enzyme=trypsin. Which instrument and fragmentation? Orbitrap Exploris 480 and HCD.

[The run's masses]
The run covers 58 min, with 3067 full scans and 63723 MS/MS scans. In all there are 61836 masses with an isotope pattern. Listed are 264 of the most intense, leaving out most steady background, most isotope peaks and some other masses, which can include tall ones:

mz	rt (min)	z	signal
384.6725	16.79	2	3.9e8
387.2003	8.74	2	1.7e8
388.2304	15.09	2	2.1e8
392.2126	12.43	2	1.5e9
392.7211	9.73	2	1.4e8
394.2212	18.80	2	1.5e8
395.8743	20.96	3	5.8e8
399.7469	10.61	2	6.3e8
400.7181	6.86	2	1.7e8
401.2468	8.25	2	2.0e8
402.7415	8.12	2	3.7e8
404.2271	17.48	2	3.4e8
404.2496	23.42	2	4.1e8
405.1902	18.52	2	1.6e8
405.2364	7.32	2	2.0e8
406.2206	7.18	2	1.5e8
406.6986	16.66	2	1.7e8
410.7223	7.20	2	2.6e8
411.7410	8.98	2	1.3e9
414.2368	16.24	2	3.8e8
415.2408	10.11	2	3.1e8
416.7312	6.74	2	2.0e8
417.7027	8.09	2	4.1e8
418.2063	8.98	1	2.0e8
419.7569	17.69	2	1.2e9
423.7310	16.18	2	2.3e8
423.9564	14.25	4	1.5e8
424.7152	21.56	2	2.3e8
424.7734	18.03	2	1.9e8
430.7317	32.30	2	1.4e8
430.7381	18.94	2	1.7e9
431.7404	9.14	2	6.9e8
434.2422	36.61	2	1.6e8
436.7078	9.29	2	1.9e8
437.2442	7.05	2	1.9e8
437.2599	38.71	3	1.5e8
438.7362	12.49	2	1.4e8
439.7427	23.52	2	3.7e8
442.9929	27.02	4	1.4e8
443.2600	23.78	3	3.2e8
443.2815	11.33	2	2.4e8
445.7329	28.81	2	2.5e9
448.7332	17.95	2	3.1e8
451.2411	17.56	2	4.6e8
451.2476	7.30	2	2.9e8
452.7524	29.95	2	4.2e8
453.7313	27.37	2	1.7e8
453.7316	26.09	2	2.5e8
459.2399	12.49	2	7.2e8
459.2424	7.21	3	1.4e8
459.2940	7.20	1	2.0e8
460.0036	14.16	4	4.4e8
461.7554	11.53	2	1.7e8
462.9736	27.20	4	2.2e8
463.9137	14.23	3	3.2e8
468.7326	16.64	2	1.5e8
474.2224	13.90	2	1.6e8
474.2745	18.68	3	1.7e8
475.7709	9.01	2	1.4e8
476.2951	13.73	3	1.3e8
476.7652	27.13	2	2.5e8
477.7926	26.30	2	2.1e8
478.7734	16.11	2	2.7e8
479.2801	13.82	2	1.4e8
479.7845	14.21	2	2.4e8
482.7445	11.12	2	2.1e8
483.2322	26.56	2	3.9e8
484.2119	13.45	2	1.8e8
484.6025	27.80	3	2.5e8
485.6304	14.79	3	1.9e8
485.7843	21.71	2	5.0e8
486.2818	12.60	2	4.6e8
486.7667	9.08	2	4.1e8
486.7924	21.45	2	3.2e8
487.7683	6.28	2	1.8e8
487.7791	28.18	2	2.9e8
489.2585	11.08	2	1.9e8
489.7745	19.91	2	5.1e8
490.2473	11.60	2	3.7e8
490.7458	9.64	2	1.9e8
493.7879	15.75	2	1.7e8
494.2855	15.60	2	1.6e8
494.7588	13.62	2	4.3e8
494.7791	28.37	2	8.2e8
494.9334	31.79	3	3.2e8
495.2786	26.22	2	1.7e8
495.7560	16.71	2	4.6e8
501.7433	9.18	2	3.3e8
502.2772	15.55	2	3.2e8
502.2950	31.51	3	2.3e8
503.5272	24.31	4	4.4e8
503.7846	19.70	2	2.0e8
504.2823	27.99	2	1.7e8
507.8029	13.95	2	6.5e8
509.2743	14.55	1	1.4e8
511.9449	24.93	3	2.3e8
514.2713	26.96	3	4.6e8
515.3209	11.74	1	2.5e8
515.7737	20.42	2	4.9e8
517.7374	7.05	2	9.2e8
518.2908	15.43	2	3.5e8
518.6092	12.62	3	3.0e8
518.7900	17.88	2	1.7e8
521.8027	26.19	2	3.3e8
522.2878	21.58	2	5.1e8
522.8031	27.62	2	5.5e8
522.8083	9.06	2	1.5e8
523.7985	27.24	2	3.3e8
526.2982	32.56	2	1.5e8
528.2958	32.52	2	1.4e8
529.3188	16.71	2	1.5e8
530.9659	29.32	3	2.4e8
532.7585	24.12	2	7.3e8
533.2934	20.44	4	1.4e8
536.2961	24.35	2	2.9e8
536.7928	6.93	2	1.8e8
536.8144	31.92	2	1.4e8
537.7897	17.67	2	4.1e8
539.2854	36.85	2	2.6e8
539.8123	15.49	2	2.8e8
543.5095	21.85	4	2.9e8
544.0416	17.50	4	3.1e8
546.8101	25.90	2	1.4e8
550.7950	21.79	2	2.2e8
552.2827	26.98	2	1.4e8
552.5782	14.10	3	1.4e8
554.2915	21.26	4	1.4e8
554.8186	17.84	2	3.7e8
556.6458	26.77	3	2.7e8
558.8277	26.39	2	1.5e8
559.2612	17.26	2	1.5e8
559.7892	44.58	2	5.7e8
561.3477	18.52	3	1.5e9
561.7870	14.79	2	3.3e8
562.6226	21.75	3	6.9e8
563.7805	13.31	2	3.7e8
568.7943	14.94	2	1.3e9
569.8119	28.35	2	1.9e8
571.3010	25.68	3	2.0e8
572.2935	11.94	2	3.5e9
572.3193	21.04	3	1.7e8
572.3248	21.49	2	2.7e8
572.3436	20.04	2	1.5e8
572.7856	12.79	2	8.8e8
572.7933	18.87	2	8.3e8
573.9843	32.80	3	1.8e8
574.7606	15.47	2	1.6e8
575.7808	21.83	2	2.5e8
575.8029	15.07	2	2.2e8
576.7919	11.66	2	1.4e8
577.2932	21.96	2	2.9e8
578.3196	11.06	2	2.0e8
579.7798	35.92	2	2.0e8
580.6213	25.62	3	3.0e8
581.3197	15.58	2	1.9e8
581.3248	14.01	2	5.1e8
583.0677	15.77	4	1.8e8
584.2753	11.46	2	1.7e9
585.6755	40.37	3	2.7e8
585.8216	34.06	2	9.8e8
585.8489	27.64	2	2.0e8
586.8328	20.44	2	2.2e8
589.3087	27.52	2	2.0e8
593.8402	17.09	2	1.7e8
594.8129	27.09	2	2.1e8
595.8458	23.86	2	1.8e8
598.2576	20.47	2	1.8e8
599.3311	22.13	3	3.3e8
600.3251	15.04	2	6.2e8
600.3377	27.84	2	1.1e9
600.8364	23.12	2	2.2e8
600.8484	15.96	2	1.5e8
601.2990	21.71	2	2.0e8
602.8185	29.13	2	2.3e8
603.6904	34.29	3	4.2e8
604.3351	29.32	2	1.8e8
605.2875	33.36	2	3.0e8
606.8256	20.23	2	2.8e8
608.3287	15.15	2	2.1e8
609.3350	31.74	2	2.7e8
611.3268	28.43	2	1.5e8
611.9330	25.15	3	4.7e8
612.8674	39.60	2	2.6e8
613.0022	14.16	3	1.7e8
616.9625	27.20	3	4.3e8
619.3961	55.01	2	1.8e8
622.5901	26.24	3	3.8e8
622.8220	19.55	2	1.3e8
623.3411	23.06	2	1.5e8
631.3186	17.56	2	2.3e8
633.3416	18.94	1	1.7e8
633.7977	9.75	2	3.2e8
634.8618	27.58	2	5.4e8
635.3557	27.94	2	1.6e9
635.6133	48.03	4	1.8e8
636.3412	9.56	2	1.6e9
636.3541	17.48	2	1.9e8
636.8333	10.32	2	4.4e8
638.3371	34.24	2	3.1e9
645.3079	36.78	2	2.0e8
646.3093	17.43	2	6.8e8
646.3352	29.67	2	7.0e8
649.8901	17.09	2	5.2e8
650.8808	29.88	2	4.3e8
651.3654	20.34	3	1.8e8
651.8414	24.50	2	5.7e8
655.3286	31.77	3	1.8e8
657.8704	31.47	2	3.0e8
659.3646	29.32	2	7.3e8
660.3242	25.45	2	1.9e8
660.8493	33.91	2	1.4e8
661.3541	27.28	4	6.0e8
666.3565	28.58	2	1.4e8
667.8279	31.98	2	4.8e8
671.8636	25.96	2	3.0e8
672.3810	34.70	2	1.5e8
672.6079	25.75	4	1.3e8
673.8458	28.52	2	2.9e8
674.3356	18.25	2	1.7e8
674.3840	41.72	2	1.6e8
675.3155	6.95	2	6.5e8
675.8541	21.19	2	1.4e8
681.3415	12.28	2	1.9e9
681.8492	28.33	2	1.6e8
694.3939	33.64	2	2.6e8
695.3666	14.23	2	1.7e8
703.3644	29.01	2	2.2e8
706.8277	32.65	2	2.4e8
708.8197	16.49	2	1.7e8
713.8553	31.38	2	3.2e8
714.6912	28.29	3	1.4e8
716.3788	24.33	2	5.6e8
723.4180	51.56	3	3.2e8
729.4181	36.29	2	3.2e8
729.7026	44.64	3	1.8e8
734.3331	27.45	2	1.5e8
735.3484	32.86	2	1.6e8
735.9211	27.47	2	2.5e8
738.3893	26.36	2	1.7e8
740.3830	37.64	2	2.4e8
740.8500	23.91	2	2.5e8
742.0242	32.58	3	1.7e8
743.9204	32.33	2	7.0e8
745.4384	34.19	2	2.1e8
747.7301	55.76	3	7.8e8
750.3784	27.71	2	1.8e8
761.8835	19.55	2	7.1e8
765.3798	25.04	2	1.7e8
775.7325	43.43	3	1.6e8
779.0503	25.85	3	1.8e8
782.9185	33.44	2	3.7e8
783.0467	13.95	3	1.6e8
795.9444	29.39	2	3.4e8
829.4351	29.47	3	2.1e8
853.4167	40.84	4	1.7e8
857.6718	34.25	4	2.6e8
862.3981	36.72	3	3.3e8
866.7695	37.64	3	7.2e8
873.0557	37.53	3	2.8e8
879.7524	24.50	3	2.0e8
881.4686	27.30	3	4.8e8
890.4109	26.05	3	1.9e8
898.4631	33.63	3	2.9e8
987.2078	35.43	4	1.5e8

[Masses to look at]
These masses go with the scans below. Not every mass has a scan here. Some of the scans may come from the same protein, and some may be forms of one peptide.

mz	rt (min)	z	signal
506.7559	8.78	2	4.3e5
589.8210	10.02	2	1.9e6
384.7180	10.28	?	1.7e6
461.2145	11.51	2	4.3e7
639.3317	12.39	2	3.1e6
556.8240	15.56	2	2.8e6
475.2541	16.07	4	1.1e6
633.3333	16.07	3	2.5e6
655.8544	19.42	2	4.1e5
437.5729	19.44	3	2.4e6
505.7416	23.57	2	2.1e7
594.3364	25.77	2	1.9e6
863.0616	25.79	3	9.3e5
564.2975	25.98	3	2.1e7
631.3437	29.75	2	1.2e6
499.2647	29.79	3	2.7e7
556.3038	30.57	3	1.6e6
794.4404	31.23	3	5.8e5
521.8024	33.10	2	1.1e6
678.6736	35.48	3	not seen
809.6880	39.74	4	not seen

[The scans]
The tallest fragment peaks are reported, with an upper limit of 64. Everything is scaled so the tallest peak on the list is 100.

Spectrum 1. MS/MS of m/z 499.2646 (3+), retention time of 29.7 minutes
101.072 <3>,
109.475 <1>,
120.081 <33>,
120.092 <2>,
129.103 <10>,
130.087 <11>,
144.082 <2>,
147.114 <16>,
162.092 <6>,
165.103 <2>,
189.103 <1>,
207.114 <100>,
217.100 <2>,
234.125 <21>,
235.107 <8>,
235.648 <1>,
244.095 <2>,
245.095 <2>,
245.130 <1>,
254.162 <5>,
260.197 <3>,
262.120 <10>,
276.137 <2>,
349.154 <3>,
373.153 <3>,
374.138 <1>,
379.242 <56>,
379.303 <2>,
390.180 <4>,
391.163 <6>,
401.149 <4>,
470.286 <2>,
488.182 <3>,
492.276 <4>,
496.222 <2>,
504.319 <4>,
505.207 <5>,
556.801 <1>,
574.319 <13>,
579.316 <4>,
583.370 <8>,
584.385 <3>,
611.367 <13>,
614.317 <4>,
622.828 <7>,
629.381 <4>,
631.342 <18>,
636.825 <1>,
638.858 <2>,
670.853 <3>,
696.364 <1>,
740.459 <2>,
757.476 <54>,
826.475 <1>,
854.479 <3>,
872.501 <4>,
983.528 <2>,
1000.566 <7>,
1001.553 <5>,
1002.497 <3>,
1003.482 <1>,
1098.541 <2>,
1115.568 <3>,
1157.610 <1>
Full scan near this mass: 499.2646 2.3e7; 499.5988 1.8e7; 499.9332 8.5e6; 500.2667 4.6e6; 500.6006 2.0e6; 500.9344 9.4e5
Ranked matches:
  SFNFQDPRPFIK (prob. 99%)
Source protein: 4Fe-4S ferredoxin (C3Y92_18550, A0A4P6HSM4, Solidesulfovibrio carbinolicus)
Peak labels: [(101.072, "imm. Q"), (120.081, "imm. F"), (129.103, "y1-H2O"), (130.087, "y1-NH3"), (147.114, "y1"), (207.114, "a2"), (217.100, "b2-H2O"), (234.125, "int FN-CO"), (235.107, "b2"), (244.095, "int QD"), (245.130, "int PF"), (254.162, "int PR"), (260.197, "y2"), (262.120, "int FN"), (276.137, "int FQ"), (349.154, "b3"), (379.242, "y6(2+)"), (390.180, "int NFQ"), (391.163, "int FQD"), (492.276, "y8-NH3(2+)"), (496.222, "b4"), (504.319, "y4"), (505.207, "int NFQD"), (574.319, "y9(2+)"), (611.367, "int PRPFI"), (622.828, "y10-NH3(2+)"), (631.342, "y10(2+)"), (696.364, "y11-NH3(2+)"), (740.459, "y6-NH3"), (757.476, "y6"), (872.501, "y7"), (983.528, "y8-NH3"), (1000.566, "y8")]

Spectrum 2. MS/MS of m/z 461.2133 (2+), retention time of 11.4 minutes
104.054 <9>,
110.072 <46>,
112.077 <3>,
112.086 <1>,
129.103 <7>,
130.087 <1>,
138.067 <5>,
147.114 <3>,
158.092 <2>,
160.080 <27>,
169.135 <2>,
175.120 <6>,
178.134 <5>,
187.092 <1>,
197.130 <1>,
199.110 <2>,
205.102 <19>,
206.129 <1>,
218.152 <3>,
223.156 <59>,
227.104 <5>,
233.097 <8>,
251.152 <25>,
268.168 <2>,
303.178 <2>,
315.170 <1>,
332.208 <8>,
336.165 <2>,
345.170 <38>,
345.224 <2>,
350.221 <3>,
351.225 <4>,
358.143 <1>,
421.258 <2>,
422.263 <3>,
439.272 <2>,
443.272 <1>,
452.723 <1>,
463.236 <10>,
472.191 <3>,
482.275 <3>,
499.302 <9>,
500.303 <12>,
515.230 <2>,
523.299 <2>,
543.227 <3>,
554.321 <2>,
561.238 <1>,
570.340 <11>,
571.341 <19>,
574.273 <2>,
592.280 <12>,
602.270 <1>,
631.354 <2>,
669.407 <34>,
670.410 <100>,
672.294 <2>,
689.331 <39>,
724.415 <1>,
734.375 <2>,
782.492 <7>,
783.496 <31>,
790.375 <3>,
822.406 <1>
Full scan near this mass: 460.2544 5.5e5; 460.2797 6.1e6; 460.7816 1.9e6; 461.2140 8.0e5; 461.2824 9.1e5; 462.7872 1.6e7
Ranked matches:
  MTPEMNAK (prob. 99%)
Source protein: 4Fe-4S ferredoxin (C3Y92_18550, A0A4P6HSM4, Solidesulfovibrio carbinolicus)
Peak labels: [(104.054, "imm. M"), (129.103, "y1-H2O"), (130.087, "y1-NH3"), (147.114, "y1"), (205.102, "a2"), (218.152, "y2"), (233.097, "b2"), (315.170, "y3-NH3"), (336.165, "y6-H2O(2+)"), (345.170, "y6(2+)"), (358.143, "int PEM"), (463.236, "y4"), (472.191, "int PEMN"), (543.227, "int PEMNA"), (574.273, "y5-H2O"), (592.280, "y5"), (689.331, "y6"), (790.375, "y7")]
Likely also present: HIVAPVAGR, 2+, precursor 460.28. Ions: y1 175.120, b2 251.152, y3 303.178, b3 350.221, b4 421.258, y5 499.302, y6 570.340, y7 669.407, y8 782.492

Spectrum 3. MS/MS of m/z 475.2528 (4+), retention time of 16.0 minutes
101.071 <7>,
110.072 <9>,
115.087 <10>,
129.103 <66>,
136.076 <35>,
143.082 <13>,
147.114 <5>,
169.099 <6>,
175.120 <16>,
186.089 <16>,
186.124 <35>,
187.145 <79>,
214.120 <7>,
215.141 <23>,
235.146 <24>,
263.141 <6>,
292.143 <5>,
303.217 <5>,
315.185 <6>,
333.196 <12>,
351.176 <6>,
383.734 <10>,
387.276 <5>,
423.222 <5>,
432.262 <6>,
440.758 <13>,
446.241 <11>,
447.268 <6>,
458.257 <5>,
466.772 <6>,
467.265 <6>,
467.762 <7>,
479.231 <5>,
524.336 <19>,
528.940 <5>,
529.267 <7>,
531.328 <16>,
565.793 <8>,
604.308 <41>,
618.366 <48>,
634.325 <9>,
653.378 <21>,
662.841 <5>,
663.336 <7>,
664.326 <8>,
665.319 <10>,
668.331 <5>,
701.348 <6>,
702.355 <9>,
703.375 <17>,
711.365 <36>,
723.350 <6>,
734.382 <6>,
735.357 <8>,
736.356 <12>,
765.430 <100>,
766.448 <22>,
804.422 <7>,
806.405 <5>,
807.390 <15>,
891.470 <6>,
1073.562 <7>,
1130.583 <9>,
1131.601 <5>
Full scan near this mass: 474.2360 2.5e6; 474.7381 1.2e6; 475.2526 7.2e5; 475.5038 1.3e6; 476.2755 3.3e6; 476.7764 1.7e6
Ranked matches:
  TLVYPGHGPATTVGDEKR (prob. 99%)
Source protein: MBL fold metallo-hydrolase (C3Y92_04200, A0A4P6HI55, Solidesulfovibrio carbinolicus)
Peak labels: [(110.072, "imm. H"), (136.076, "imm. Y"), (175.120, "y1"), (187.145, "a2"), (215.141, "b2"), (292.143, "int PGH"), (303.217, "y2"), (423.222, "y12(3+)"), (432.262, "y3"), (528.940, "y15(3+)"), (529.267, "y4-H2O"), (565.793, "y11(2+)"), (604.308, "y5"), (634.325, "y12(2+)"), (662.841, "y13(2+)"), (702.355, "y14-H2O(2+)"), (703.375, "y6"), (711.365, "y14(2+)"), (804.422, "y7"), (1073.562, "y10"), (1130.583, "y11")]

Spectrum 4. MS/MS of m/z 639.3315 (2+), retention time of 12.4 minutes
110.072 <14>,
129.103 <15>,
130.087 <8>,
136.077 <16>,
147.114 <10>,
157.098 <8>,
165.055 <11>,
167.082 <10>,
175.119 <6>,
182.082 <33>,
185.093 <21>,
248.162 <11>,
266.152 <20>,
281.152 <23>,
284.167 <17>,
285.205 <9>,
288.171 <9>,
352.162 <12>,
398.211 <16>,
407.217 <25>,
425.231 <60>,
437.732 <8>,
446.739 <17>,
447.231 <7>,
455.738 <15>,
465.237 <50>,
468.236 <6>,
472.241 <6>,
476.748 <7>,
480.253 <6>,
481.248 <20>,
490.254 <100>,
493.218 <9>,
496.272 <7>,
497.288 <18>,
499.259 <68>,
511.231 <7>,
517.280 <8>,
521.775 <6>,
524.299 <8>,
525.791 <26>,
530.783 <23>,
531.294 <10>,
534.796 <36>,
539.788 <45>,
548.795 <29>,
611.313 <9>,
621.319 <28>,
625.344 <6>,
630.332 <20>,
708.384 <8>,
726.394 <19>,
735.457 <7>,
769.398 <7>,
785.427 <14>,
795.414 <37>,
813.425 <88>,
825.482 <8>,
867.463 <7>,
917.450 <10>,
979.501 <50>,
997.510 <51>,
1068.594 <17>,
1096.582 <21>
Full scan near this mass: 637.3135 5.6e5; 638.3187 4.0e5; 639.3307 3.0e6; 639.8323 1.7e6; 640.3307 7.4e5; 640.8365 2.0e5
Ranked matches:
  RKPDAGTSPSVY (prob. 99%)
Source protein: 4Fe-4S ferredoxin (C3Y92_18550, A0A4P6HSM4, Solidesulfovibrio carbinolicus)
Peak labels: [(136.077, "imm. Y"), (157.098, "int SP-CO"), (167.082, "int SP-H2O"), (182.082, "y1"), (185.093, "int SP"), (281.152, "y2"), (285.205, "b2"), (398.211, "b8-H2O(2+)"), (407.217, "b8(2+)"), (446.739, "b9-H2O(2+)"), (447.231, "y4-H2O"), (455.738, "b9(2+)"), (465.237, "y4"), (490.254, "b10-H2O(2+)"), (497.288, "b4"), (499.259, "b10(2+)"), (539.788, "b11-H2O(2+)"), (548.795, "b11(2+)"), (625.344, "b6"), (630.332, "p-H2O(2+)"), (708.384, "b7-H2O"), (726.394, "b7"), (785.427, "a8"), (795.414, "b8-H2O"), (813.425, "b8"), (979.501, "b10-H2O"), (997.510, "b10"), (1068.594, "a11"), (1096.582, "b11")]

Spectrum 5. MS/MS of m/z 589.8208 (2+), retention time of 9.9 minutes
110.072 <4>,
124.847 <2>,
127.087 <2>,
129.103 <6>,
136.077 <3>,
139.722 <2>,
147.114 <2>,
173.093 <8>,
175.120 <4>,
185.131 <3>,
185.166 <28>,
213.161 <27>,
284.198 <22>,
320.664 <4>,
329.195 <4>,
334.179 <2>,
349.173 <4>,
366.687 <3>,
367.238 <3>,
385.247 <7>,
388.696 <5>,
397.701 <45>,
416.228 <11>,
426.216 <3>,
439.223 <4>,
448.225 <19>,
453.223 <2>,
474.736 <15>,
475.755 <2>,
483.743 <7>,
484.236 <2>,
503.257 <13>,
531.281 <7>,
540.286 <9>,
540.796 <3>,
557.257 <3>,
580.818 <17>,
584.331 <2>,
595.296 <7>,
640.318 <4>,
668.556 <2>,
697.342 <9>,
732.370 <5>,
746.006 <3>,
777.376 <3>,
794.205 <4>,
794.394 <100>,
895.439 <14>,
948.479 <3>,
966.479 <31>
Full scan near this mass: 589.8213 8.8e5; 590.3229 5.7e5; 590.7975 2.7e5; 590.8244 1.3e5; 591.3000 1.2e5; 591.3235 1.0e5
Ranked matches:
  VLATPGHSPGSR (prob. 99%)
Source protein: MBL fold metallo-hydrolase (C3Y92_04200, A0A4P6HI55, Solidesulfovibrio carbinolicus)
Peak labels: [(110.072, "imm. H"), (173.093, "int AT"), (175.120, "y1"), (185.131, "int LA"), (185.166, "a2"), (213.161, "b2"), (284.198, "b3"), (320.664, "y6(2+)"), (349.173, "y7(2+)"), (367.238, "b4-H2O"), (385.247, "b4"), (388.696, "y8-H2O(2+)"), (397.701, "y8(2+)"), (416.228, "y4"), (439.223, "y9-H2O(2+)"), (448.225, "y9(2+)"), (474.736, "y10-H2O(2+)"), (483.743, "y10(2+)"), (503.257, "y5"), (531.281, "y11-H2O(2+)"), (540.286, "y11(2+)"), (580.818, "p-H2O(2+)"), (640.318, "y6"), (697.342, "y7"), (794.394, "y8"), (895.439, "y9"), (966.479, "y10")]

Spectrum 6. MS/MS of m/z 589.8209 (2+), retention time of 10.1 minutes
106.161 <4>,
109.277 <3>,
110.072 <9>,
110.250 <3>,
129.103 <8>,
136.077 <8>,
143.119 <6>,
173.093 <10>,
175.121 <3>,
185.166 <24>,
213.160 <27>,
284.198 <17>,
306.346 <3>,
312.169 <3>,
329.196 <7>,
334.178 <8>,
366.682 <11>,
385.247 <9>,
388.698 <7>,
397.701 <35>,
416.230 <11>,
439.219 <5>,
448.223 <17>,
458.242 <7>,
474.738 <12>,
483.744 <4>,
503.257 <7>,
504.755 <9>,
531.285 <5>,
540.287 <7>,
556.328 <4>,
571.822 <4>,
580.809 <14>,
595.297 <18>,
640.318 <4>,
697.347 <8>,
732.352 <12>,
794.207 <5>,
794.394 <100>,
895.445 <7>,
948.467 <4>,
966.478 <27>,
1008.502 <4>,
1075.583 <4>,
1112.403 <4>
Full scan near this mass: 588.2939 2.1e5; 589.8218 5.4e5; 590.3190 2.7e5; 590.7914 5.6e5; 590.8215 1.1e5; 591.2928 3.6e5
Same precursor as scan 5 and at about the same time. Recurring here: that scan's y7, y8, y8(2+), y9, y9(2+), y10, y10(2+) and y11(2+).
Ranked matches:
  VLATPGHSPGSR (prob. 99%)
Source protein: MBL fold metallo-hydrolase (C3Y92_04200, A0A4P6HI55, Solidesulfovibrio carbinolicus)
Peak labels: [(110.072, "imm. H"), (173.093, "int AT"), (175.121, "y1"), (185.166, "a2"), (213.160, "b2"), (284.198, "b3"), (385.247, "b4"), (388.698, "y8-H2O(2+)"), (397.701, "y8(2+)"), (416.230, "y4"), (439.219, "y9-H2O(2+)"), (448.223, "y9(2+)"), (474.738, "y10-H2O(2+)"), (483.744, "y10(2+)"), (503.257, "y5"), (531.285, "y11-H2O(2+)"), (540.287, "y11(2+)"), (580.809, "p-H2O(2+)"), (640.318, "y6"), (697.347, "y7"), (794.394, "y8"), (895.445, "y9"), (948.467, "y10-H2O"), (966.478, "y10")]

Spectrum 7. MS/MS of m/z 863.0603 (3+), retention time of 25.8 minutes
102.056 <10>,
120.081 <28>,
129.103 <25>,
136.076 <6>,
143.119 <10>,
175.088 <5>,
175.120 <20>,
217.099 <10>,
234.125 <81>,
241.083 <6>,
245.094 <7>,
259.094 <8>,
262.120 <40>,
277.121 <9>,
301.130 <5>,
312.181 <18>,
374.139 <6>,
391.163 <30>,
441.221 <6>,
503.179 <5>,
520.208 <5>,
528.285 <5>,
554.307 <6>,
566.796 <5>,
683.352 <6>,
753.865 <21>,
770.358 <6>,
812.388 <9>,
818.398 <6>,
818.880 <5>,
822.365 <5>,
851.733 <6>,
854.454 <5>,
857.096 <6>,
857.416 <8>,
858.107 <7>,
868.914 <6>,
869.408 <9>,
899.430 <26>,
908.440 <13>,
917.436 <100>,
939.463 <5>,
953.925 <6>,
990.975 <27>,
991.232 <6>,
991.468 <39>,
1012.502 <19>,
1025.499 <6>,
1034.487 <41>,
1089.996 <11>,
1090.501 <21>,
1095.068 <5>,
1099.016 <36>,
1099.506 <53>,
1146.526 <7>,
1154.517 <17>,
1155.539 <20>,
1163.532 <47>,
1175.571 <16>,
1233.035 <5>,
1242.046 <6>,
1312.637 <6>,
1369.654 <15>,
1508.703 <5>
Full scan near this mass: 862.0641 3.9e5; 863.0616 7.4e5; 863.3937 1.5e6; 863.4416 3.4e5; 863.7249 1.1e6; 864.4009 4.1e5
Ranked matches:
  NFEESFPTEHGHYLSEEIEHR (prob. 99%)
Source protein: 4Fe-4S ferredoxin (C3Y92_18550, A0A4P6HSM4, Solidesulfovibrio carbinolicus)
Peak labels: [(102.056, "imm. E"), (120.081, "imm. F"), (136.076, "imm. Y"), (175.120, "y1"), (234.125, "a2"), (241.083, "int EE-H2O"), (245.094, "b2-NH3"), (259.094, "int EE"), (262.120, "b2"), (277.121, "int FE"), (301.130, "int HY"), (312.181, "y2"), (374.139, "b3-NH3"), (391.163, "b3"), (441.221, "y3"), (503.179, "b4-NH3"), (520.208, "b4"), (554.307, "y4"), (683.352, "y5"), (753.865, "y12(2+)"), (812.388, "y6"), (818.398, "y13(2+)"), (868.914, "y14(2+)"), (869.408, "y14(2+)+i"), (899.430, "y7"), (908.440, "y15-H2O(2+)"), (917.436, "y15(2+)"), (990.975, "y16(2+)"), (1012.502, "y8"), (1025.499, "y17-H2O(2+)"), (1034.487, "y17(2+)"), (1089.996, "y18-H2O(2+)"), (1090.501, "y18-NH3(2+)"), (1099.016, "y18(2+)"), (1154.517, "y19-H2O(2+)"), (1163.532, "y19(2+)"), (1175.571, "y9"), (1312.637, "y10"), (1369.654, "y11")]

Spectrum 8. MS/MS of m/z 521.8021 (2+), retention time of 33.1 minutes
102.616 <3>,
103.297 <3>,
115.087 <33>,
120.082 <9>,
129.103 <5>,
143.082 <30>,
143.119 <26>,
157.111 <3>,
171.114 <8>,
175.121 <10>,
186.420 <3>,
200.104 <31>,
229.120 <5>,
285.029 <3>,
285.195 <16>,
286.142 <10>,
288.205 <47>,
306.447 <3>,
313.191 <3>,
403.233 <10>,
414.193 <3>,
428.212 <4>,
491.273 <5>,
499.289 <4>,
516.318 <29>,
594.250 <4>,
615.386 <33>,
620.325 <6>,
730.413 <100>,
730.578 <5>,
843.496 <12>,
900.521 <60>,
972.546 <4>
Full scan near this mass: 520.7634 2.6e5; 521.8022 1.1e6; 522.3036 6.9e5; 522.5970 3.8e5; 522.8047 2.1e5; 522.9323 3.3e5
Ranked matches:
  AAGLDVLDLR (prob. 99%)
Source protein: AlgX/AlgJ SGNH hydrolase-like domain-containing protein (C3Y92_16205, A0A4P6I419, Solidesulfovibrio carbinolicus)
Peak labels: [(115.087, "a2"), (143.082, "b2"), (143.119, "int GL-CO"), (157.111, "y1-H2O"), (171.114, "int GL"), (175.121, "y1"), (200.104, "b3"), (229.120, "int LD"), (285.195, "a4"), (286.142, "int GLD"), (288.205, "y2"), (313.191, "b4"), (403.233, "y3"), (499.289, "y4-NH3"), (516.318, "y4"), (615.386, "y5"), (730.413, "y6"), (843.496, "y7"), (900.521, "y8")]

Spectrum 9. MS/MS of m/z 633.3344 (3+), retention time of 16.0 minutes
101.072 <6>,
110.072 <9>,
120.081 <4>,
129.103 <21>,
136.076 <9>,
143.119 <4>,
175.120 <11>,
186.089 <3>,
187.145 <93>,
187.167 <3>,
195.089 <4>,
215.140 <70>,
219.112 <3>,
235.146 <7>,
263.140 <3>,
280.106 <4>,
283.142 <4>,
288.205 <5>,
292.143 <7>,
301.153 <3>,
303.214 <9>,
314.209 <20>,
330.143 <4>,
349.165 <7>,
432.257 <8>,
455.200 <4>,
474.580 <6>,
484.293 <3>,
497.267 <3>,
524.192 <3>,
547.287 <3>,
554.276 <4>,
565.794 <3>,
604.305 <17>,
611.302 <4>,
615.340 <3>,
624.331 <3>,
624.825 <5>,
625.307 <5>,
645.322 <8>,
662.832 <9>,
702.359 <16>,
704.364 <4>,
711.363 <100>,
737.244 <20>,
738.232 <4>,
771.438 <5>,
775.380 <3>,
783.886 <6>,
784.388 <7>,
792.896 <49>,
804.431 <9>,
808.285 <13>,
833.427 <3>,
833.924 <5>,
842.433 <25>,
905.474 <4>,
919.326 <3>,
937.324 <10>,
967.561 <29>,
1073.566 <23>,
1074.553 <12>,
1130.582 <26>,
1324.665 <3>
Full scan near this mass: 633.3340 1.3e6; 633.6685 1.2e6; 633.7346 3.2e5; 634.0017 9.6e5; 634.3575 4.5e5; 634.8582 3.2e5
Same neutral mass as scan 3, at another charge and at about the same time. The peaks in common include scan 3's y3, y5, y7, y10, y11, y11(2+), y13(2+) and y14(2+).
Ranked matches:
  TLVYPGHGPATTVGDEKR (prob. 99%)
Source protein: MBL fold metallo-hydrolase (C3Y92_04200, A0A4P6HI55, Solidesulfovibrio carbinolicus)
Peak labels: [(110.072, "imm. H"), (136.076, "imm. Y"), (175.120, "y1"), (187.145, "a2"), (195.089, "int GH"), (215.140, "b2"), (235.146, "int VY-CO"), (263.140, "int VY"), (292.143, "int PGH"), (303.214, "y2"), (314.209, "b3"), (349.165, "int PGHG"), (432.257, "y3"), (497.267, "b10(2+)"), (547.287, "y4"), (565.794, "y11(2+)"), (604.305, "y5"), (662.832, "y13(2+)"), (702.359, "y14-H2O(2+)"), (711.363, "y14(2+)"), (783.886, "y15-H2O(2+)"), (784.388, "y15-NH3(2+)"), (792.896, "y15(2+)"), (804.431, "y7"), (833.427, "y16-H2O(2+)"), (833.924, "y16-NH3(2+)"), (842.433, "y16(2+)"), (905.474, "y8"), (1073.566, "y10"), (1130.582, "y11"), (1324.665, "y13")]

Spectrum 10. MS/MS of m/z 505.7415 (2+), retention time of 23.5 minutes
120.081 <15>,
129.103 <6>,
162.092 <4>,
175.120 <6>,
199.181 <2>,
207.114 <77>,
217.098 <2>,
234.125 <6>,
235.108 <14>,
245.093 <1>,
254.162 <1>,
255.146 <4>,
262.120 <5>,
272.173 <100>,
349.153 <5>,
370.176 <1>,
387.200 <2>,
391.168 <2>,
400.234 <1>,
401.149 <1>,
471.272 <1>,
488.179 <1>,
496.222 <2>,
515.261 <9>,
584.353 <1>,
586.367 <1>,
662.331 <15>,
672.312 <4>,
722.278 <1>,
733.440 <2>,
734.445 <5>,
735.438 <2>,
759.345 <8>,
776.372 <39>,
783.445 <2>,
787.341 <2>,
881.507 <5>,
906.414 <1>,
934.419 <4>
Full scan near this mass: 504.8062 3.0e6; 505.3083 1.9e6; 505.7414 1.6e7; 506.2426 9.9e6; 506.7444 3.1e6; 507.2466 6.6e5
Relative to scan 1, the neutral mass is about 485.30 Da lighter. Recurring here: that scan's b2, b3 and b4. Shifted by that mass: scan 1's y6 to 272.173 (y2 here), y7 to 387.200 (y3 here), y8 to 515.261 (y4 here).
Ranked matches:
  SFNFQDPR (prob. 99%)
Source protein: 4Fe-4S ferredoxin (C3Y92_18550, A0A4P6HSM4, Solidesulfovibrio carbinolicus)
Peak labels: [(120.081, "imm. F"), (175.120, "y1"), (207.114, "a2"), (217.098, "b2-H2O"), (234.125, "int FN-CO"), (235.108, "b2"), (254.162, "y2-H2O"), (255.146, "y2-NH3"), (262.120, "int FN"), (272.173, "y2"), (349.153, "b3"), (370.176, "y3-NH3"), (387.200, "y3"), (496.222, "b4"), (515.261, "y4"), (662.331, "y5"), (722.278, "b6-NH3"), (759.345, "y6-NH3"), (776.372, "y6"), (906.414, "y7-NH3")]

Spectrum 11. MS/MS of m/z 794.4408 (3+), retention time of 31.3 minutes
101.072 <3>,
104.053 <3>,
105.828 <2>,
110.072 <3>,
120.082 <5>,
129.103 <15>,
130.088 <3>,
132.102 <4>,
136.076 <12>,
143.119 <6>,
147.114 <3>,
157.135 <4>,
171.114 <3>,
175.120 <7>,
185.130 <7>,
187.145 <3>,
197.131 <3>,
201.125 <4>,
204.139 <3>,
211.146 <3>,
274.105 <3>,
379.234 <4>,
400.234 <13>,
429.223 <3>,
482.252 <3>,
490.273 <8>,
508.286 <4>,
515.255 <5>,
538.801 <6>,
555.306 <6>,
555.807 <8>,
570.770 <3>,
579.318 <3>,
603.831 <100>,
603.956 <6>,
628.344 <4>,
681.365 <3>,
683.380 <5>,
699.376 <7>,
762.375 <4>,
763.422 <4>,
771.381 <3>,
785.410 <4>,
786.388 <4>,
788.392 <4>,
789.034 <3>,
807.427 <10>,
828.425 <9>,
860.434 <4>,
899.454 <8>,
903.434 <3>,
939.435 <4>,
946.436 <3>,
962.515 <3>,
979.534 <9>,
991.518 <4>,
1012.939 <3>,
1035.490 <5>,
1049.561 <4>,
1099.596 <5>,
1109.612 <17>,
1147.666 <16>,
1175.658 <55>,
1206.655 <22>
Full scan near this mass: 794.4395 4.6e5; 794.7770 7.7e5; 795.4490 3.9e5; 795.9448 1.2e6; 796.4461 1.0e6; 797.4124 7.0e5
Ranked matches:
  LAVENRPQAPVPPLAEALDAPGR (prob. 99%)
Source protein: AlgX/AlgJ SGNH hydrolase-like domain-containing protein (C3Y92_16205, A0A4P6I419, Solidesulfovibrio carbinolicus)
Peak labels: [(101.072, "imm. Q"), (143.119, "int AV-CO"), (157.135, "a2"), (171.114, "int AV"), (175.120, "y1"), (185.130, "b2"), (197.131, "int PV"), (211.146, "int PL"), (379.234, "int PPLA"), (400.234, "y4"), (490.273, "b9(2+)"), (515.255, "y5"), (538.801, "b10(2+)"), (555.306, "y11(2+)"), (579.318, "b11-H2O(2+)"), (603.831, "y12(2+)"), (628.344, "y6"), (681.365, "y7-H2O"), (683.380, "b6"), (699.376, "y7"), (763.422, "b7-NH3"), (828.425, "y8"), (899.454, "y9"), (962.515, "b9-NH3"), (979.534, "b9"), (1049.561, "y20(2+)"), (1109.612, "y11"), (1147.666, "a11"), (1175.658, "b11"), (1206.655, "y12")]

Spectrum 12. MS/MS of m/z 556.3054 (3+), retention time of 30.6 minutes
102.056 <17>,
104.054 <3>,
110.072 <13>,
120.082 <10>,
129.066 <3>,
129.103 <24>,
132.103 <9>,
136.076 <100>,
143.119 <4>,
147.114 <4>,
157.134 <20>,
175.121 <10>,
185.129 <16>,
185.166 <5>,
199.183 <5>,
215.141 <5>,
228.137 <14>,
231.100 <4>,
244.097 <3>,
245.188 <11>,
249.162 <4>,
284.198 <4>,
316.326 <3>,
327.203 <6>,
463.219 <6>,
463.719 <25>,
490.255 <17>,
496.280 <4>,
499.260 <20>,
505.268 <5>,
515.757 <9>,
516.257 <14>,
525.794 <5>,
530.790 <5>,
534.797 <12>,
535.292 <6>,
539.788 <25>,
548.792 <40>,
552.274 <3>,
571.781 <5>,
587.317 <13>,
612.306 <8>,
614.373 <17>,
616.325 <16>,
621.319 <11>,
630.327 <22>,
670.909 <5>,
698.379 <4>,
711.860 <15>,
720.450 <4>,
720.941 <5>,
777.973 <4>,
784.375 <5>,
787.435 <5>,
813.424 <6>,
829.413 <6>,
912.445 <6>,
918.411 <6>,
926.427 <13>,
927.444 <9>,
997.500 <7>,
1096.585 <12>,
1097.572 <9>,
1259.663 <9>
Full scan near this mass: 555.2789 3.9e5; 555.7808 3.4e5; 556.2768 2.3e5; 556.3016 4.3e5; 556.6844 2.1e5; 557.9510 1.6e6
Compared with scan 4, the neutral mass is about 389.25 Da heavier. Recurring here: that scan's b8, b10, b10(2+), b11 and b11(2+).
Ranked matches:
  RKPDAGTSPSVYYIL (prob. 90%)
Source protein: 4Fe-4S ferredoxin (C3Y92_18550, A0A4P6HSM4, Solidesulfovibrio carbinolicus)
Peak labels: [(129.066, "int AG"), (132.103, "y1"), (136.076, "imm. Y"), (244.097, "int DAG"), (245.188, "y2"), (490.255, "b10-H2O(2+)"), (499.260, "b10(2+)"), (539.788, "b11-H2O(2+)"), (548.792, "b11(2+)"), (621.319, "b12-H2O(2+)"), (630.327, "b12(2+)"), (711.860, "b13(2+)"), (813.424, "b8"), (997.500, "b10"), (1096.585, "b11"), (1259.663, "b12")]

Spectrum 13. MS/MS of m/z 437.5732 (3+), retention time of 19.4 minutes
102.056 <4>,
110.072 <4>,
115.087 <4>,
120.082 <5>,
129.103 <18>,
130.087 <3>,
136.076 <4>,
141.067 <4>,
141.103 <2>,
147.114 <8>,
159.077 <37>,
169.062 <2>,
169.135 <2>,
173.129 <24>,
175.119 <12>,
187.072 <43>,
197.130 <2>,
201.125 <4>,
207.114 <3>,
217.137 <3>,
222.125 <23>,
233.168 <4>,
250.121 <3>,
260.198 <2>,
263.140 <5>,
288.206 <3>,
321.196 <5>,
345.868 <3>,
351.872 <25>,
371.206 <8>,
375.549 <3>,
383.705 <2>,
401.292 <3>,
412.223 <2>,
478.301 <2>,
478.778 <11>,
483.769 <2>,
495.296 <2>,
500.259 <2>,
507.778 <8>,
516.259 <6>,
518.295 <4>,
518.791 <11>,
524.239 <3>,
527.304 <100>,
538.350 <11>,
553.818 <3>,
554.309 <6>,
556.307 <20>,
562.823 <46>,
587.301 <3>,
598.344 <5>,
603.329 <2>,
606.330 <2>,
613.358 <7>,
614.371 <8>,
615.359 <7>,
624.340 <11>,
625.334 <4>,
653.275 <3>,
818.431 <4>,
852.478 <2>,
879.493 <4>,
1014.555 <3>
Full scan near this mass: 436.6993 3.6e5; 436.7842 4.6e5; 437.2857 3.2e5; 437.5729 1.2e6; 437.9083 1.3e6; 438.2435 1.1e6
Ranked matches:
  DAAPFRDHLIR (prob. 99%)
Source protein: AlgX/AlgJ SGNH hydrolase-like domain-containing protein (C3Y92_16205, A0A4P6I419, Solidesulfovibrio carbinolicus)
Peak labels: [(110.072, "imm. H"), (120.082, "imm. F"), (159.077, "a2"), (169.062, "b2-H2O"), (175.119, "y1"), (187.072, "b2"), (288.206, "y2"), (351.872, "y8(3+)"), (375.549, "y9(3+)"), (401.292, "y3"), (478.778, "y7(2+)"), (516.259, "int PFRD"), (518.295, "y8-H2O(2+)"), (518.791, "y8-NH3(2+)"), (527.304, "y8(2+)"), (538.350, "y4"), (553.818, "y9-H2O(2+)"), (554.309, "y9-NH3(2+)"), (562.823, "y9(2+)"), (598.344, "y10(2+)")]

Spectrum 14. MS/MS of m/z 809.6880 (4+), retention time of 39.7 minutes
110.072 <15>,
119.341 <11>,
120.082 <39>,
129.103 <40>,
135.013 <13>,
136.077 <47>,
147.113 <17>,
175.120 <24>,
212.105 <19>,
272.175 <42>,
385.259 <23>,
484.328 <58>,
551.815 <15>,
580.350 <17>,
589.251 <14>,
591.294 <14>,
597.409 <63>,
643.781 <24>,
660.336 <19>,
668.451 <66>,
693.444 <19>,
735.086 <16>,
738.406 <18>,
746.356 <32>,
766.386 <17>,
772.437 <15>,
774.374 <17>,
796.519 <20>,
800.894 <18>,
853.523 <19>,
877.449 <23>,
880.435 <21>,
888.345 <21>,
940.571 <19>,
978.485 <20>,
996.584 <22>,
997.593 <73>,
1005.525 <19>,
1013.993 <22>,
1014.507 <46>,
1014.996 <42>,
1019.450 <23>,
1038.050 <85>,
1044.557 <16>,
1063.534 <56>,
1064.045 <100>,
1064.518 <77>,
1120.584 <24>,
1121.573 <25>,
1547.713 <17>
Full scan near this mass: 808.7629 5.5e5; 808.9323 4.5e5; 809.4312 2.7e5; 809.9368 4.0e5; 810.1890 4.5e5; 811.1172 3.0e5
Ranked matches:
  EMGRDPSDGPMLFLKPPSAVIGSGQAIVLPR (prob. 99%)
Source protein: Fumarylacetoacetase-like C-terminal domain-containing protein (C3Y92_03675, A0A4P6HKI5, Solidesulfovibrio carbinolicus)
Peak labels: [(120.082, "imm. F"), (175.120, "y1"), (272.175, "y2"), (385.259, "y3"), (484.328, "y4"), (589.251, "b5"), (591.294, "b16(3+)"), (597.409, "y5"), (643.781, "b12(2+)"), (668.451, "y6"), (772.437, "y16-H2O(2+)"), (796.519, "y7"), (853.523, "y8"), (880.435, "b26(3+)"), (888.345, "b8"), (940.571, "y9"), (978.485, "b18(2+)"), (997.593, "y10"), (1013.993, "b19(2+)"), (1063.534, "b20(2+)")]

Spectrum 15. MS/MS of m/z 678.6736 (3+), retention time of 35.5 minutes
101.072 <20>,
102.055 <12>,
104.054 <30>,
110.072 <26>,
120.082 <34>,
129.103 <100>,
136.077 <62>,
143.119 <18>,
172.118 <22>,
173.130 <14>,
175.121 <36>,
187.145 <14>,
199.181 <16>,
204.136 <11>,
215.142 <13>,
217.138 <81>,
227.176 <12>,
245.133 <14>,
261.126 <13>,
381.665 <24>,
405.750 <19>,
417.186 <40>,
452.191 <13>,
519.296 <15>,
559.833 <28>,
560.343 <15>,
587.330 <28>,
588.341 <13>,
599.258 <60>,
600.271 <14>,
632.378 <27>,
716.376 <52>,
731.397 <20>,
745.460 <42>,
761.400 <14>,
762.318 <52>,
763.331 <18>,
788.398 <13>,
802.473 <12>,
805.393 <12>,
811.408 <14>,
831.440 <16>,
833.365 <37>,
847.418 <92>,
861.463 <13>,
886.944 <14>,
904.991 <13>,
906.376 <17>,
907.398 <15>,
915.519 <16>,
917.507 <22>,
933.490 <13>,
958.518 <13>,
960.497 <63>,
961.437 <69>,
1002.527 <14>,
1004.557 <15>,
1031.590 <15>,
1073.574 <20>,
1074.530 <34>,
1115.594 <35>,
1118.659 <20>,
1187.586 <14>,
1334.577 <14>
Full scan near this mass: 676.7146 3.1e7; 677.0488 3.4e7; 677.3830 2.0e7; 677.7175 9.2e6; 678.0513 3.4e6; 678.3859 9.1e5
Ranked matches:
  HGDAAFYAQLLMEQNAVR (prob. 99%)
Source protein: Fumarylacetoacetase-like C-terminal domain-containing protein (C3Y92_03675, A0A4P6HKI5, Solidesulfovibrio carbinolicus)
Peak labels: [(101.072, "imm. Q"), (102.055, "imm. E"), (104.054, "imm. M"), (110.072, "imm. H"), (120.082, "imm. F"), (136.077, "imm. Y"), (175.121, "y1"), (199.181, "int LL-CO"), (217.138, "int LM-CO"), (227.176, "int LL"), (245.133, "int LM"), (381.665, "b7(2+)"), (417.186, "b8(2+)"), (452.191, "b5"), (587.330, "y5"), (599.258, "b6"), (716.376, "y6"), (762.318, "b7"), (833.365, "b8"), (847.418, "y7"), (960.497, "y8"), (1073.574, "y9"), (1187.586, "b11")]

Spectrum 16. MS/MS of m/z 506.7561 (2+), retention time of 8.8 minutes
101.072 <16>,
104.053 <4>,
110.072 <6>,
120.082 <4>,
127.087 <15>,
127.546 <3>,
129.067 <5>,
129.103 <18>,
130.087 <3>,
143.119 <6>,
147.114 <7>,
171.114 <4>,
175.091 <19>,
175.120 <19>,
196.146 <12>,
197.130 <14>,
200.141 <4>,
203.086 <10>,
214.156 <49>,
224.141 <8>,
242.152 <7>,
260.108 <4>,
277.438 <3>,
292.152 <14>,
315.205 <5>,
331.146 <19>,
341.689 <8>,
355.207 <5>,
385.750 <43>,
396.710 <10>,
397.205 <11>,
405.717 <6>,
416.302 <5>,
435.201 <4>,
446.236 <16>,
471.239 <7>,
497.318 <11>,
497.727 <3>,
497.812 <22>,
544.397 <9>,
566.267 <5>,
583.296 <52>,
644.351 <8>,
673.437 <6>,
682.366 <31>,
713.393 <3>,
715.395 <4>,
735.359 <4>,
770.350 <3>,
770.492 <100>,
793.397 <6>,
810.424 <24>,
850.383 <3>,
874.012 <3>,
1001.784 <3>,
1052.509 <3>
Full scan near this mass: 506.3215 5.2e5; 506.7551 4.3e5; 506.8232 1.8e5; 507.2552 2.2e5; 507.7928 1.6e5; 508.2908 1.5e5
Ranked matches:
  AMQVHAAER (prob. 99%)
Source protein: AlgX/AlgJ SGNH hydrolase-like domain-containing protein (C3Y92_16205, A0A4P6I419, Solidesulfovibrio carbinolicus)
Peak labels: [(101.072, "imm. Q"), (104.053, "imm. M"), (110.072, "imm. H"), (175.091, "a2"), (175.120, "y1"), (203.086, "b2"), (292.152, "y5(2+)"), (331.146, "b3"), (341.689, "y6(2+)"), (396.710, "y7-H2O(2+)"), (397.205, "y7-NH3(2+)"), (405.717, "y7(2+)"), (446.236, "y4"), (471.239, "y8(2+)"), (566.267, "y5-NH3"), (583.296, "y5"), (682.366, "y6"), (793.397, "y7-NH3"), (810.424, "y7")]

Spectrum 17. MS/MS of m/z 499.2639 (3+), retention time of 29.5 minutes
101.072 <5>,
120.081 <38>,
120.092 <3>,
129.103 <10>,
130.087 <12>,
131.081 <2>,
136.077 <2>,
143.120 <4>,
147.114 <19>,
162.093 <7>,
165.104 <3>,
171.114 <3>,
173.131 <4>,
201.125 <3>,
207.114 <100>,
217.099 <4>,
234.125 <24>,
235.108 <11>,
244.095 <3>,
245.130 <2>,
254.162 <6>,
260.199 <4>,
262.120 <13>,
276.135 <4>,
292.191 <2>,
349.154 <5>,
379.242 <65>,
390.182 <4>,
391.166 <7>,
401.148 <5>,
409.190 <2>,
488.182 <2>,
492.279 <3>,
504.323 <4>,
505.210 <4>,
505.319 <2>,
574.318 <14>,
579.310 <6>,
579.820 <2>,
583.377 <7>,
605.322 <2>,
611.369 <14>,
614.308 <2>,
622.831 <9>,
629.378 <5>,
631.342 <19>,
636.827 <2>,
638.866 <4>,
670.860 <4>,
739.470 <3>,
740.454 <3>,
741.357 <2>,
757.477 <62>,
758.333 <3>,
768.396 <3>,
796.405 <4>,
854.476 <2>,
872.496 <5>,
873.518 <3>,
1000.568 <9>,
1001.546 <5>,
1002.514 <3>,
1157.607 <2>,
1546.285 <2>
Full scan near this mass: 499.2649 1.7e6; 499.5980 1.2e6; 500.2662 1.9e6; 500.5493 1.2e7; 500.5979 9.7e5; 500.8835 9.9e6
Same precursor as scan 1 and at about the same time. The peaks in common include that scan's y2, y4, y6, y6(2+), y7, y8, y9(2+) and y10(2+).
Ranked matches:
  SFNFQDPRPFIK (prob. 99%)
Source protein: 4Fe-4S ferredoxin (C3Y92_18550, A0A4P6HSM4, Solidesulfovibrio carbinolicus)
Peak labels: [(101.072, "imm. Q"), (120.081, "imm. F"), (129.103, "y1-H2O"), (130.087, "y1-NH3"), (147.114, "y1"), (207.114, "a2"), (217.099, "b2-H2O"), (234.125, "int FN-CO"), (235.108, "b2"), (244.095, "int QD"), (245.130, "int PF"), (254.162, "int PR"), (260.199, "y2"), (262.120, "int FN"), (276.135, "int FQ"), (349.154, "b3"), (379.242, "y6(2+)"), (390.182, "int NFQ"), (391.166, "int FQD"), (409.190, "int FNF"), (492.279, "y8-NH3(2+)"), (504.323, "y4"), (505.210, "int NFQD"), (574.318, "y9(2+)"), (611.369, "int PRPFI"), (622.831, "y10-NH3(2+)"), (631.342, "y10(2+)"), (740.454, "y6-NH3"), (757.477, "y6"), (854.476, "y7-H2O"), (872.496, "y7"), (1000.568, "y8")]

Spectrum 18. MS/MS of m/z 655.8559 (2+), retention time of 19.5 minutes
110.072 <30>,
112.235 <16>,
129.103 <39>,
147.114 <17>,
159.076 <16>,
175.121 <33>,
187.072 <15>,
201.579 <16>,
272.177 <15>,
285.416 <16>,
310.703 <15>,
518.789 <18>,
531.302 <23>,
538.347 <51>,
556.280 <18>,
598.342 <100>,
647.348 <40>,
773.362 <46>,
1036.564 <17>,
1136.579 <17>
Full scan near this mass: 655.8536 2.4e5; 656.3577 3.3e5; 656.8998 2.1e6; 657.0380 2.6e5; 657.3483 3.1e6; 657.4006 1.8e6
The same neutral mass as scan 13, in a different charge state and at about the same time. Recurring here: scan 13's b2, y1, y4 and y10(2+).
Ranked matches:
  DAAPFRDHLIR (prob. 90%)
Source protein: AlgX/AlgJ SGNH hydrolase-like domain-containing protein (C3Y92_16205, A0A4P6I419, Solidesulfovibrio carbinolicus)
Peak labels: [(110.072, "imm. H"), (159.076, "a2"), (175.121, "y1"), (187.072, "b2"), (518.789, "y8-NH3(2+)"), (538.347, "y4"), (598.342, "y10(2+)"), (647.348, "p-NH3(2+)"), (773.362, "b7"), (1036.564, "y8-NH3"), (1136.579, "b10")]

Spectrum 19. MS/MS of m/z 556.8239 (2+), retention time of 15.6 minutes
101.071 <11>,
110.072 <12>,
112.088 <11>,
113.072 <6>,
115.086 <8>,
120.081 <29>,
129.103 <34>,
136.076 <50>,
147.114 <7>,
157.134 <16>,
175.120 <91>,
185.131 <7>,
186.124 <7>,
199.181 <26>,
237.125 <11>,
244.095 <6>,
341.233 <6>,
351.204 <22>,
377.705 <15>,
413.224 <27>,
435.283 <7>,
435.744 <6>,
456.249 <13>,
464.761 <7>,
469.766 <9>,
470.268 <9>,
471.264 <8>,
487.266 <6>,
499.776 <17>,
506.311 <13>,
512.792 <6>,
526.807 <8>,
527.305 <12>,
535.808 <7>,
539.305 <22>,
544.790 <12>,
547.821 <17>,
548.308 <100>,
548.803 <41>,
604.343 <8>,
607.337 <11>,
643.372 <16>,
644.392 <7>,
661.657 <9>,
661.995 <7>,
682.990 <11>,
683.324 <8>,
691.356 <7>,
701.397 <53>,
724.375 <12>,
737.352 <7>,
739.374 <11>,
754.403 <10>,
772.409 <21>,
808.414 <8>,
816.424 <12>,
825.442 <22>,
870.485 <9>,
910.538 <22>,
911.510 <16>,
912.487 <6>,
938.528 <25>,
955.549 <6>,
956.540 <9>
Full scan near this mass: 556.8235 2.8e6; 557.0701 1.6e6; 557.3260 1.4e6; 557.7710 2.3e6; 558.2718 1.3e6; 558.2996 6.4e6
Ranked matches:
  ALREHFAIR (prob. 99%)
Source protein: 4Fe-4S ferredoxin (C3Y92_18550, A0A4P6HSM4, Solidesulfovibrio carbinolicus)
Peak labels: [(110.072, "imm. H"), (112.088, "imm. R-NH3"), (120.081, "imm. F"), (157.134, "a2"), (175.120, "y1"), (185.131, "b2"), (341.233, "b3"), (377.705, "b6(2+)"), (413.224, "b7(2+)"), (456.249, "y7-NH3(2+)"), (464.761, "y7(2+)"), (469.766, "b8(2+)"), (470.268, "b8(2+)+i"), (506.311, "y4"), (512.792, "y8-NH3(2+)"), (547.821, "p-H2O(2+)"), (548.308, "p-NH3(2+)"), (607.337, "b5"), (643.372, "y5"), (754.403, "b6"), (772.409, "y6"), (808.414, "b7-NH3"), (825.442, "b7"), (938.528, "b8")]

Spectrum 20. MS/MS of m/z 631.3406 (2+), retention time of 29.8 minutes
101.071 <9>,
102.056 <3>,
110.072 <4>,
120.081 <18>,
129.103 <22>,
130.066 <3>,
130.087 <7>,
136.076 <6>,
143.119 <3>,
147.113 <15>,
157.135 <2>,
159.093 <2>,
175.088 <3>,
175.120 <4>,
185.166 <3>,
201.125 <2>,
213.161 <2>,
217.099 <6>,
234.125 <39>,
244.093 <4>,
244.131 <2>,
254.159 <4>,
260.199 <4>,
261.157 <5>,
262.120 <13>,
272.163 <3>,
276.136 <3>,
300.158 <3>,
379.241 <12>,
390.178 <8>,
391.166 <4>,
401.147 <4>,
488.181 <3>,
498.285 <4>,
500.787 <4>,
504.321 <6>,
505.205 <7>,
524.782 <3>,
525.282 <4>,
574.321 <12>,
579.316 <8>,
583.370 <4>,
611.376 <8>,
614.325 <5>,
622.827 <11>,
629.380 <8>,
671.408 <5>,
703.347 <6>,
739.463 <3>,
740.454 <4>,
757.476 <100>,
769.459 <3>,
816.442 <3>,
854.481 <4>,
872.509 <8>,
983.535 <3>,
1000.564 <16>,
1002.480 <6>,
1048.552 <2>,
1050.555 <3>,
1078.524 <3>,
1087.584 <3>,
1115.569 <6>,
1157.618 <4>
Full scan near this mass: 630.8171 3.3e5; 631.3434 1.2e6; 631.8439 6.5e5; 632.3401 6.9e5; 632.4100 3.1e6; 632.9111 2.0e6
Compared with scan 17, this peptide measures about 234.10 Da lighter. Recurring here: that scan's y1, y2, y4, y6, y6(2+), y7, y8 and y9(2+).
Ranked matches:
  NFQDPRPFIK (prob. 99%)
Source protein: 4Fe-4S ferredoxin (C3Y92_18550, A0A4P6HSM4, Solidesulfovibrio carbinolicus)
Peak labels: [(101.071, "imm. Q"), (120.081, "imm. F"), (129.103, "y1-H2O"), (130.087, "y1-NH3"), (147.113, "y1"), (234.125, "a2"), (244.093, "int QD"), (260.199, "y2"), (262.120, "b2"), (276.136, "int FQ"), (379.241, "y6(2+)"), (390.178, "b3"), (391.166, "int FQD"), (488.181, "b4-NH3"), (498.285, "int PRPF"), (500.787, "y8(2+)"), (504.321, "y4"), (505.205, "b4"), (574.321, "y9(2+)"), (622.827, "p-NH3(2+)"), (740.454, "y6-NH3"), (757.476, "y6"), (872.509, "y7"), (983.535, "y8-NH3"), (1000.564, "y8"), (1002.480, "b8"), (1115.569, "b9")]

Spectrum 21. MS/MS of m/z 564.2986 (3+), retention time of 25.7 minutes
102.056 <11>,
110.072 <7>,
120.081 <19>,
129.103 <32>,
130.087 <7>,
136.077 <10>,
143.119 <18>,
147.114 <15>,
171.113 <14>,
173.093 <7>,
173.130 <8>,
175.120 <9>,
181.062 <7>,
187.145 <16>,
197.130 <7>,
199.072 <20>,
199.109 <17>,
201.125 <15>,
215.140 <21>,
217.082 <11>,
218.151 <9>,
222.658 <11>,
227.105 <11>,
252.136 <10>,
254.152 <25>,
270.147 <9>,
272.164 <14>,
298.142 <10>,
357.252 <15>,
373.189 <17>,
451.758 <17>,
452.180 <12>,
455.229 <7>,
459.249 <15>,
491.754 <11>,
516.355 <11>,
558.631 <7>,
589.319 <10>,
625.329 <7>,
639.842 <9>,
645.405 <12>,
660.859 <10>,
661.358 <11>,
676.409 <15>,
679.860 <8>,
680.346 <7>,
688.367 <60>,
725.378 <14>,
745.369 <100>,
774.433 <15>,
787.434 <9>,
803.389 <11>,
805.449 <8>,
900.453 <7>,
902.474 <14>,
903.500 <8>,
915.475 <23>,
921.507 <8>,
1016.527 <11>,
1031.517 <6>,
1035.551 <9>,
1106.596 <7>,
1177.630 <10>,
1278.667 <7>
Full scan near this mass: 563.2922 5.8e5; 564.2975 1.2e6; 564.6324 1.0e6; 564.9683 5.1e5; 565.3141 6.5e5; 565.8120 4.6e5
Ranked matches:
  ESVPTAANFEEGLKAK (prob. 99%)
Source protein: 4Fe-4S ferredoxin (C3Y92_18550, A0A4P6HSM4, Solidesulfovibrio carbinolicus)
Peak labels: [(102.056, "a1"), (120.081, "imm. F"), (129.103, "y1-H2O"), (130.087, "y1-NH3"), (147.114, "y1"), (199.072, "b2-H2O"), (201.125, "y2-NH3"), (217.082, "b2"), (218.151, "y2"), (252.136, "int PTA-H2O"), (270.147, "int PTA"), (298.142, "b3-H2O"), (455.229, "int PTAAN"), (459.249, "y13(3+)"), (516.355, "y5"), (589.319, "y11(2+)"), (639.842, "y12(2+)"), (645.405, "y6"), (679.860, "y13-NH3(2+)"), (688.367, "y13(2+)"), (774.433, "y7"), (903.500, "y8-H2O"), (921.507, "y8"), (1035.551, "y9"), (1106.596, "y10"), (1177.630, "y11"), (1278.667, "y12")]

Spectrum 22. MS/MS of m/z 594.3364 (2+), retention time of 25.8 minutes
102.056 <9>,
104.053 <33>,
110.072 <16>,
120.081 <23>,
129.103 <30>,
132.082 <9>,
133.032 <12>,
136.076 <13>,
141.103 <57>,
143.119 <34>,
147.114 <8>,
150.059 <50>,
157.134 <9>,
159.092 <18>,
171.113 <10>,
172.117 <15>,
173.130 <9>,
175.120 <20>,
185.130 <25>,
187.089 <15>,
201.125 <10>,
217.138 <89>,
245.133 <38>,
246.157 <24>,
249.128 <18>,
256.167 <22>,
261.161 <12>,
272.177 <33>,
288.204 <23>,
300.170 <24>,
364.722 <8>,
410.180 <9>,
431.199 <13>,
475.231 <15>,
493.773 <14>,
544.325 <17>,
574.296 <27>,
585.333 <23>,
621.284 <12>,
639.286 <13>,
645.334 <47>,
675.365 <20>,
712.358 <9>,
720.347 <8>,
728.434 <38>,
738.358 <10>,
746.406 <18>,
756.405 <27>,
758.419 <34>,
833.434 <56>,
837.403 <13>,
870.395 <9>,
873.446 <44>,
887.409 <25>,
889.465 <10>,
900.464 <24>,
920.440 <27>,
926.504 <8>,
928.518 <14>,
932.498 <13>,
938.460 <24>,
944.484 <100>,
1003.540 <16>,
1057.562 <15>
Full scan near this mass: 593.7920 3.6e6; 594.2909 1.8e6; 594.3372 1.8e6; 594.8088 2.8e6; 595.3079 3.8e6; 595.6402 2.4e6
Ranked matches:
  LAAVSAMGIGAAR (prob. 99%)
Source protein: 4Fe-4S ferredoxin (C3Y92_18550, A0A4P6HSM4, Solidesulfovibrio carbinolicus)
Peak labels: [(104.053, "imm. M"), (157.134, "a2"), (175.120, "y1"), (185.130, "b2"), (246.157, "y2"), (256.167, "b3"), (300.170, "y3-NH3"), (544.325, "y6"), (585.333, "p-H2O(2+)"), (675.365, "y7"), (746.406, "y8"), (833.434, "y9"), (932.498, "y10"), (1003.540, "y11")]

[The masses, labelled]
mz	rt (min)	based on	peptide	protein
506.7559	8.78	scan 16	AMQVHAAER	AlgX/AlgJ SGNH hydrolase-like domain-containing protein (A0A4P6I419)
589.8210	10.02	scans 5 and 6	VLATPGHSPGSR	MBL fold metallo-hydrolase (A0A4P6HI55)
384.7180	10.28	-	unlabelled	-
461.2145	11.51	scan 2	MTPEMNAK	4Fe-4S ferredoxin (A0A4P6HSM4)
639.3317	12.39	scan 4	RKPDAGTSPSVY	4Fe-4S ferredoxin (A0A4P6HSM4)
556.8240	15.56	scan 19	ALREHFAIR	4Fe-4S ferredoxin (A0A4P6HSM4)
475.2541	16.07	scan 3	TLVYPGHGPATTVGDEKR	MBL fold metallo-hydrolase (A0A4P6HI55)
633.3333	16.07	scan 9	TLVYPGHGPATTVGDEKR	MBL fold metallo-hydrolase (A0A4P6HI55)
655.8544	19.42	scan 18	DAAPFRDHLIR	AlgX/AlgJ SGNH hydrolase-like domain-containing protein (A0A4P6I419)
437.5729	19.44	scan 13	DAAPFRDHLIR	AlgX/AlgJ SGNH hydrolase-like domain-containing protein (A0A4P6I419)
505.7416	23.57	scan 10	SFNFQDPR	4Fe-4S ferredoxin (A0A4P6HSM4)
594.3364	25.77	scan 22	LAAVSAMGIGAAR	4Fe-4S ferredoxin (A0A4P6HSM4)
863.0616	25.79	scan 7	NFEESFPTEHGHYLSEEIEHR	4Fe-4S ferredoxin (A0A4P6HSM4)
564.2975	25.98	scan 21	ESVPTAANFEEGLKAK	4Fe-4S ferredoxin (A0A4P6HSM4)
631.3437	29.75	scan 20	NFQDPRPFIK	4Fe-4S ferredoxin (A0A4P6HSM4)
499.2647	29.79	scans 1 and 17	SFNFQDPRPFIK	4Fe-4S ferredoxin (A0A4P6HSM4)
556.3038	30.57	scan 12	RKPDAGTSPSVYYIL	4Fe-4S ferredoxin (A0A4P6HSM4)
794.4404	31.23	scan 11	LAVENRPQAPVPPLAEALDAPGR	AlgX/AlgJ SGNH hydrolase-like domain-containing protein (A0A4P6I419)
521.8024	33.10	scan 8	AAGLDVLDLR	AlgX/AlgJ SGNH hydrolase-like domain-containing protein (A0A4P6I419)
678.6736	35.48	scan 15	HGDAAFYAQLLMEQNAVR	Fumarylacetoacetase-like C-terminal domain-containing protein (A0A4P6HKI5)
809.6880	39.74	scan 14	EMGRDPSDGPMLFLKPPSAVIGSGQAIVLPR	Fumarylacetoacetase-like C-terminal domain-containing protein (A0A4P6HKI5)

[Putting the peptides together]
- Scans 1, 2, 4, 7, 10, 12, 17, 19, 20, 21 and 22: 10 peptides of 4Fe-4S ferredoxin (C3Y92_18550, A0A4P6HSM4, Solidesulfovibrio carbinolicus). These scans cover residues 11-23, 35-50, 61-68, 95-115, 169-180 and 235-258 of its 258 residues.
- Scans 3, 5, 6 and 9: 2 peptides of MBL fold metallo-hydrolase (C3Y92_04200, A0A4P6HI55, Solidesulfovibrio carbinolicus). These scans cover residues 121-132 and 181-198 of its 208 residues.
- Scans 8, 11, 13, 16 and 18: 4 peptides of AlgX/AlgJ SGNH hydrolase-like domain-containing protein (C3Y92_16205, A0A4P6I419, Solidesulfovibrio carbinolicus). These scans cover residues 33-55, 66-76, 183-192 and 322-330 of its 373 residues.
- Scans 14 and 15: 2 peptides of Fumarylacetoacetase-like C-terminal domain-containing protein (C3Y92_03675, A0A4P6HKI5, Solidesulfovibrio carbinolicus). These scans cover residues 8-25 and 66-96 of its 257 residues.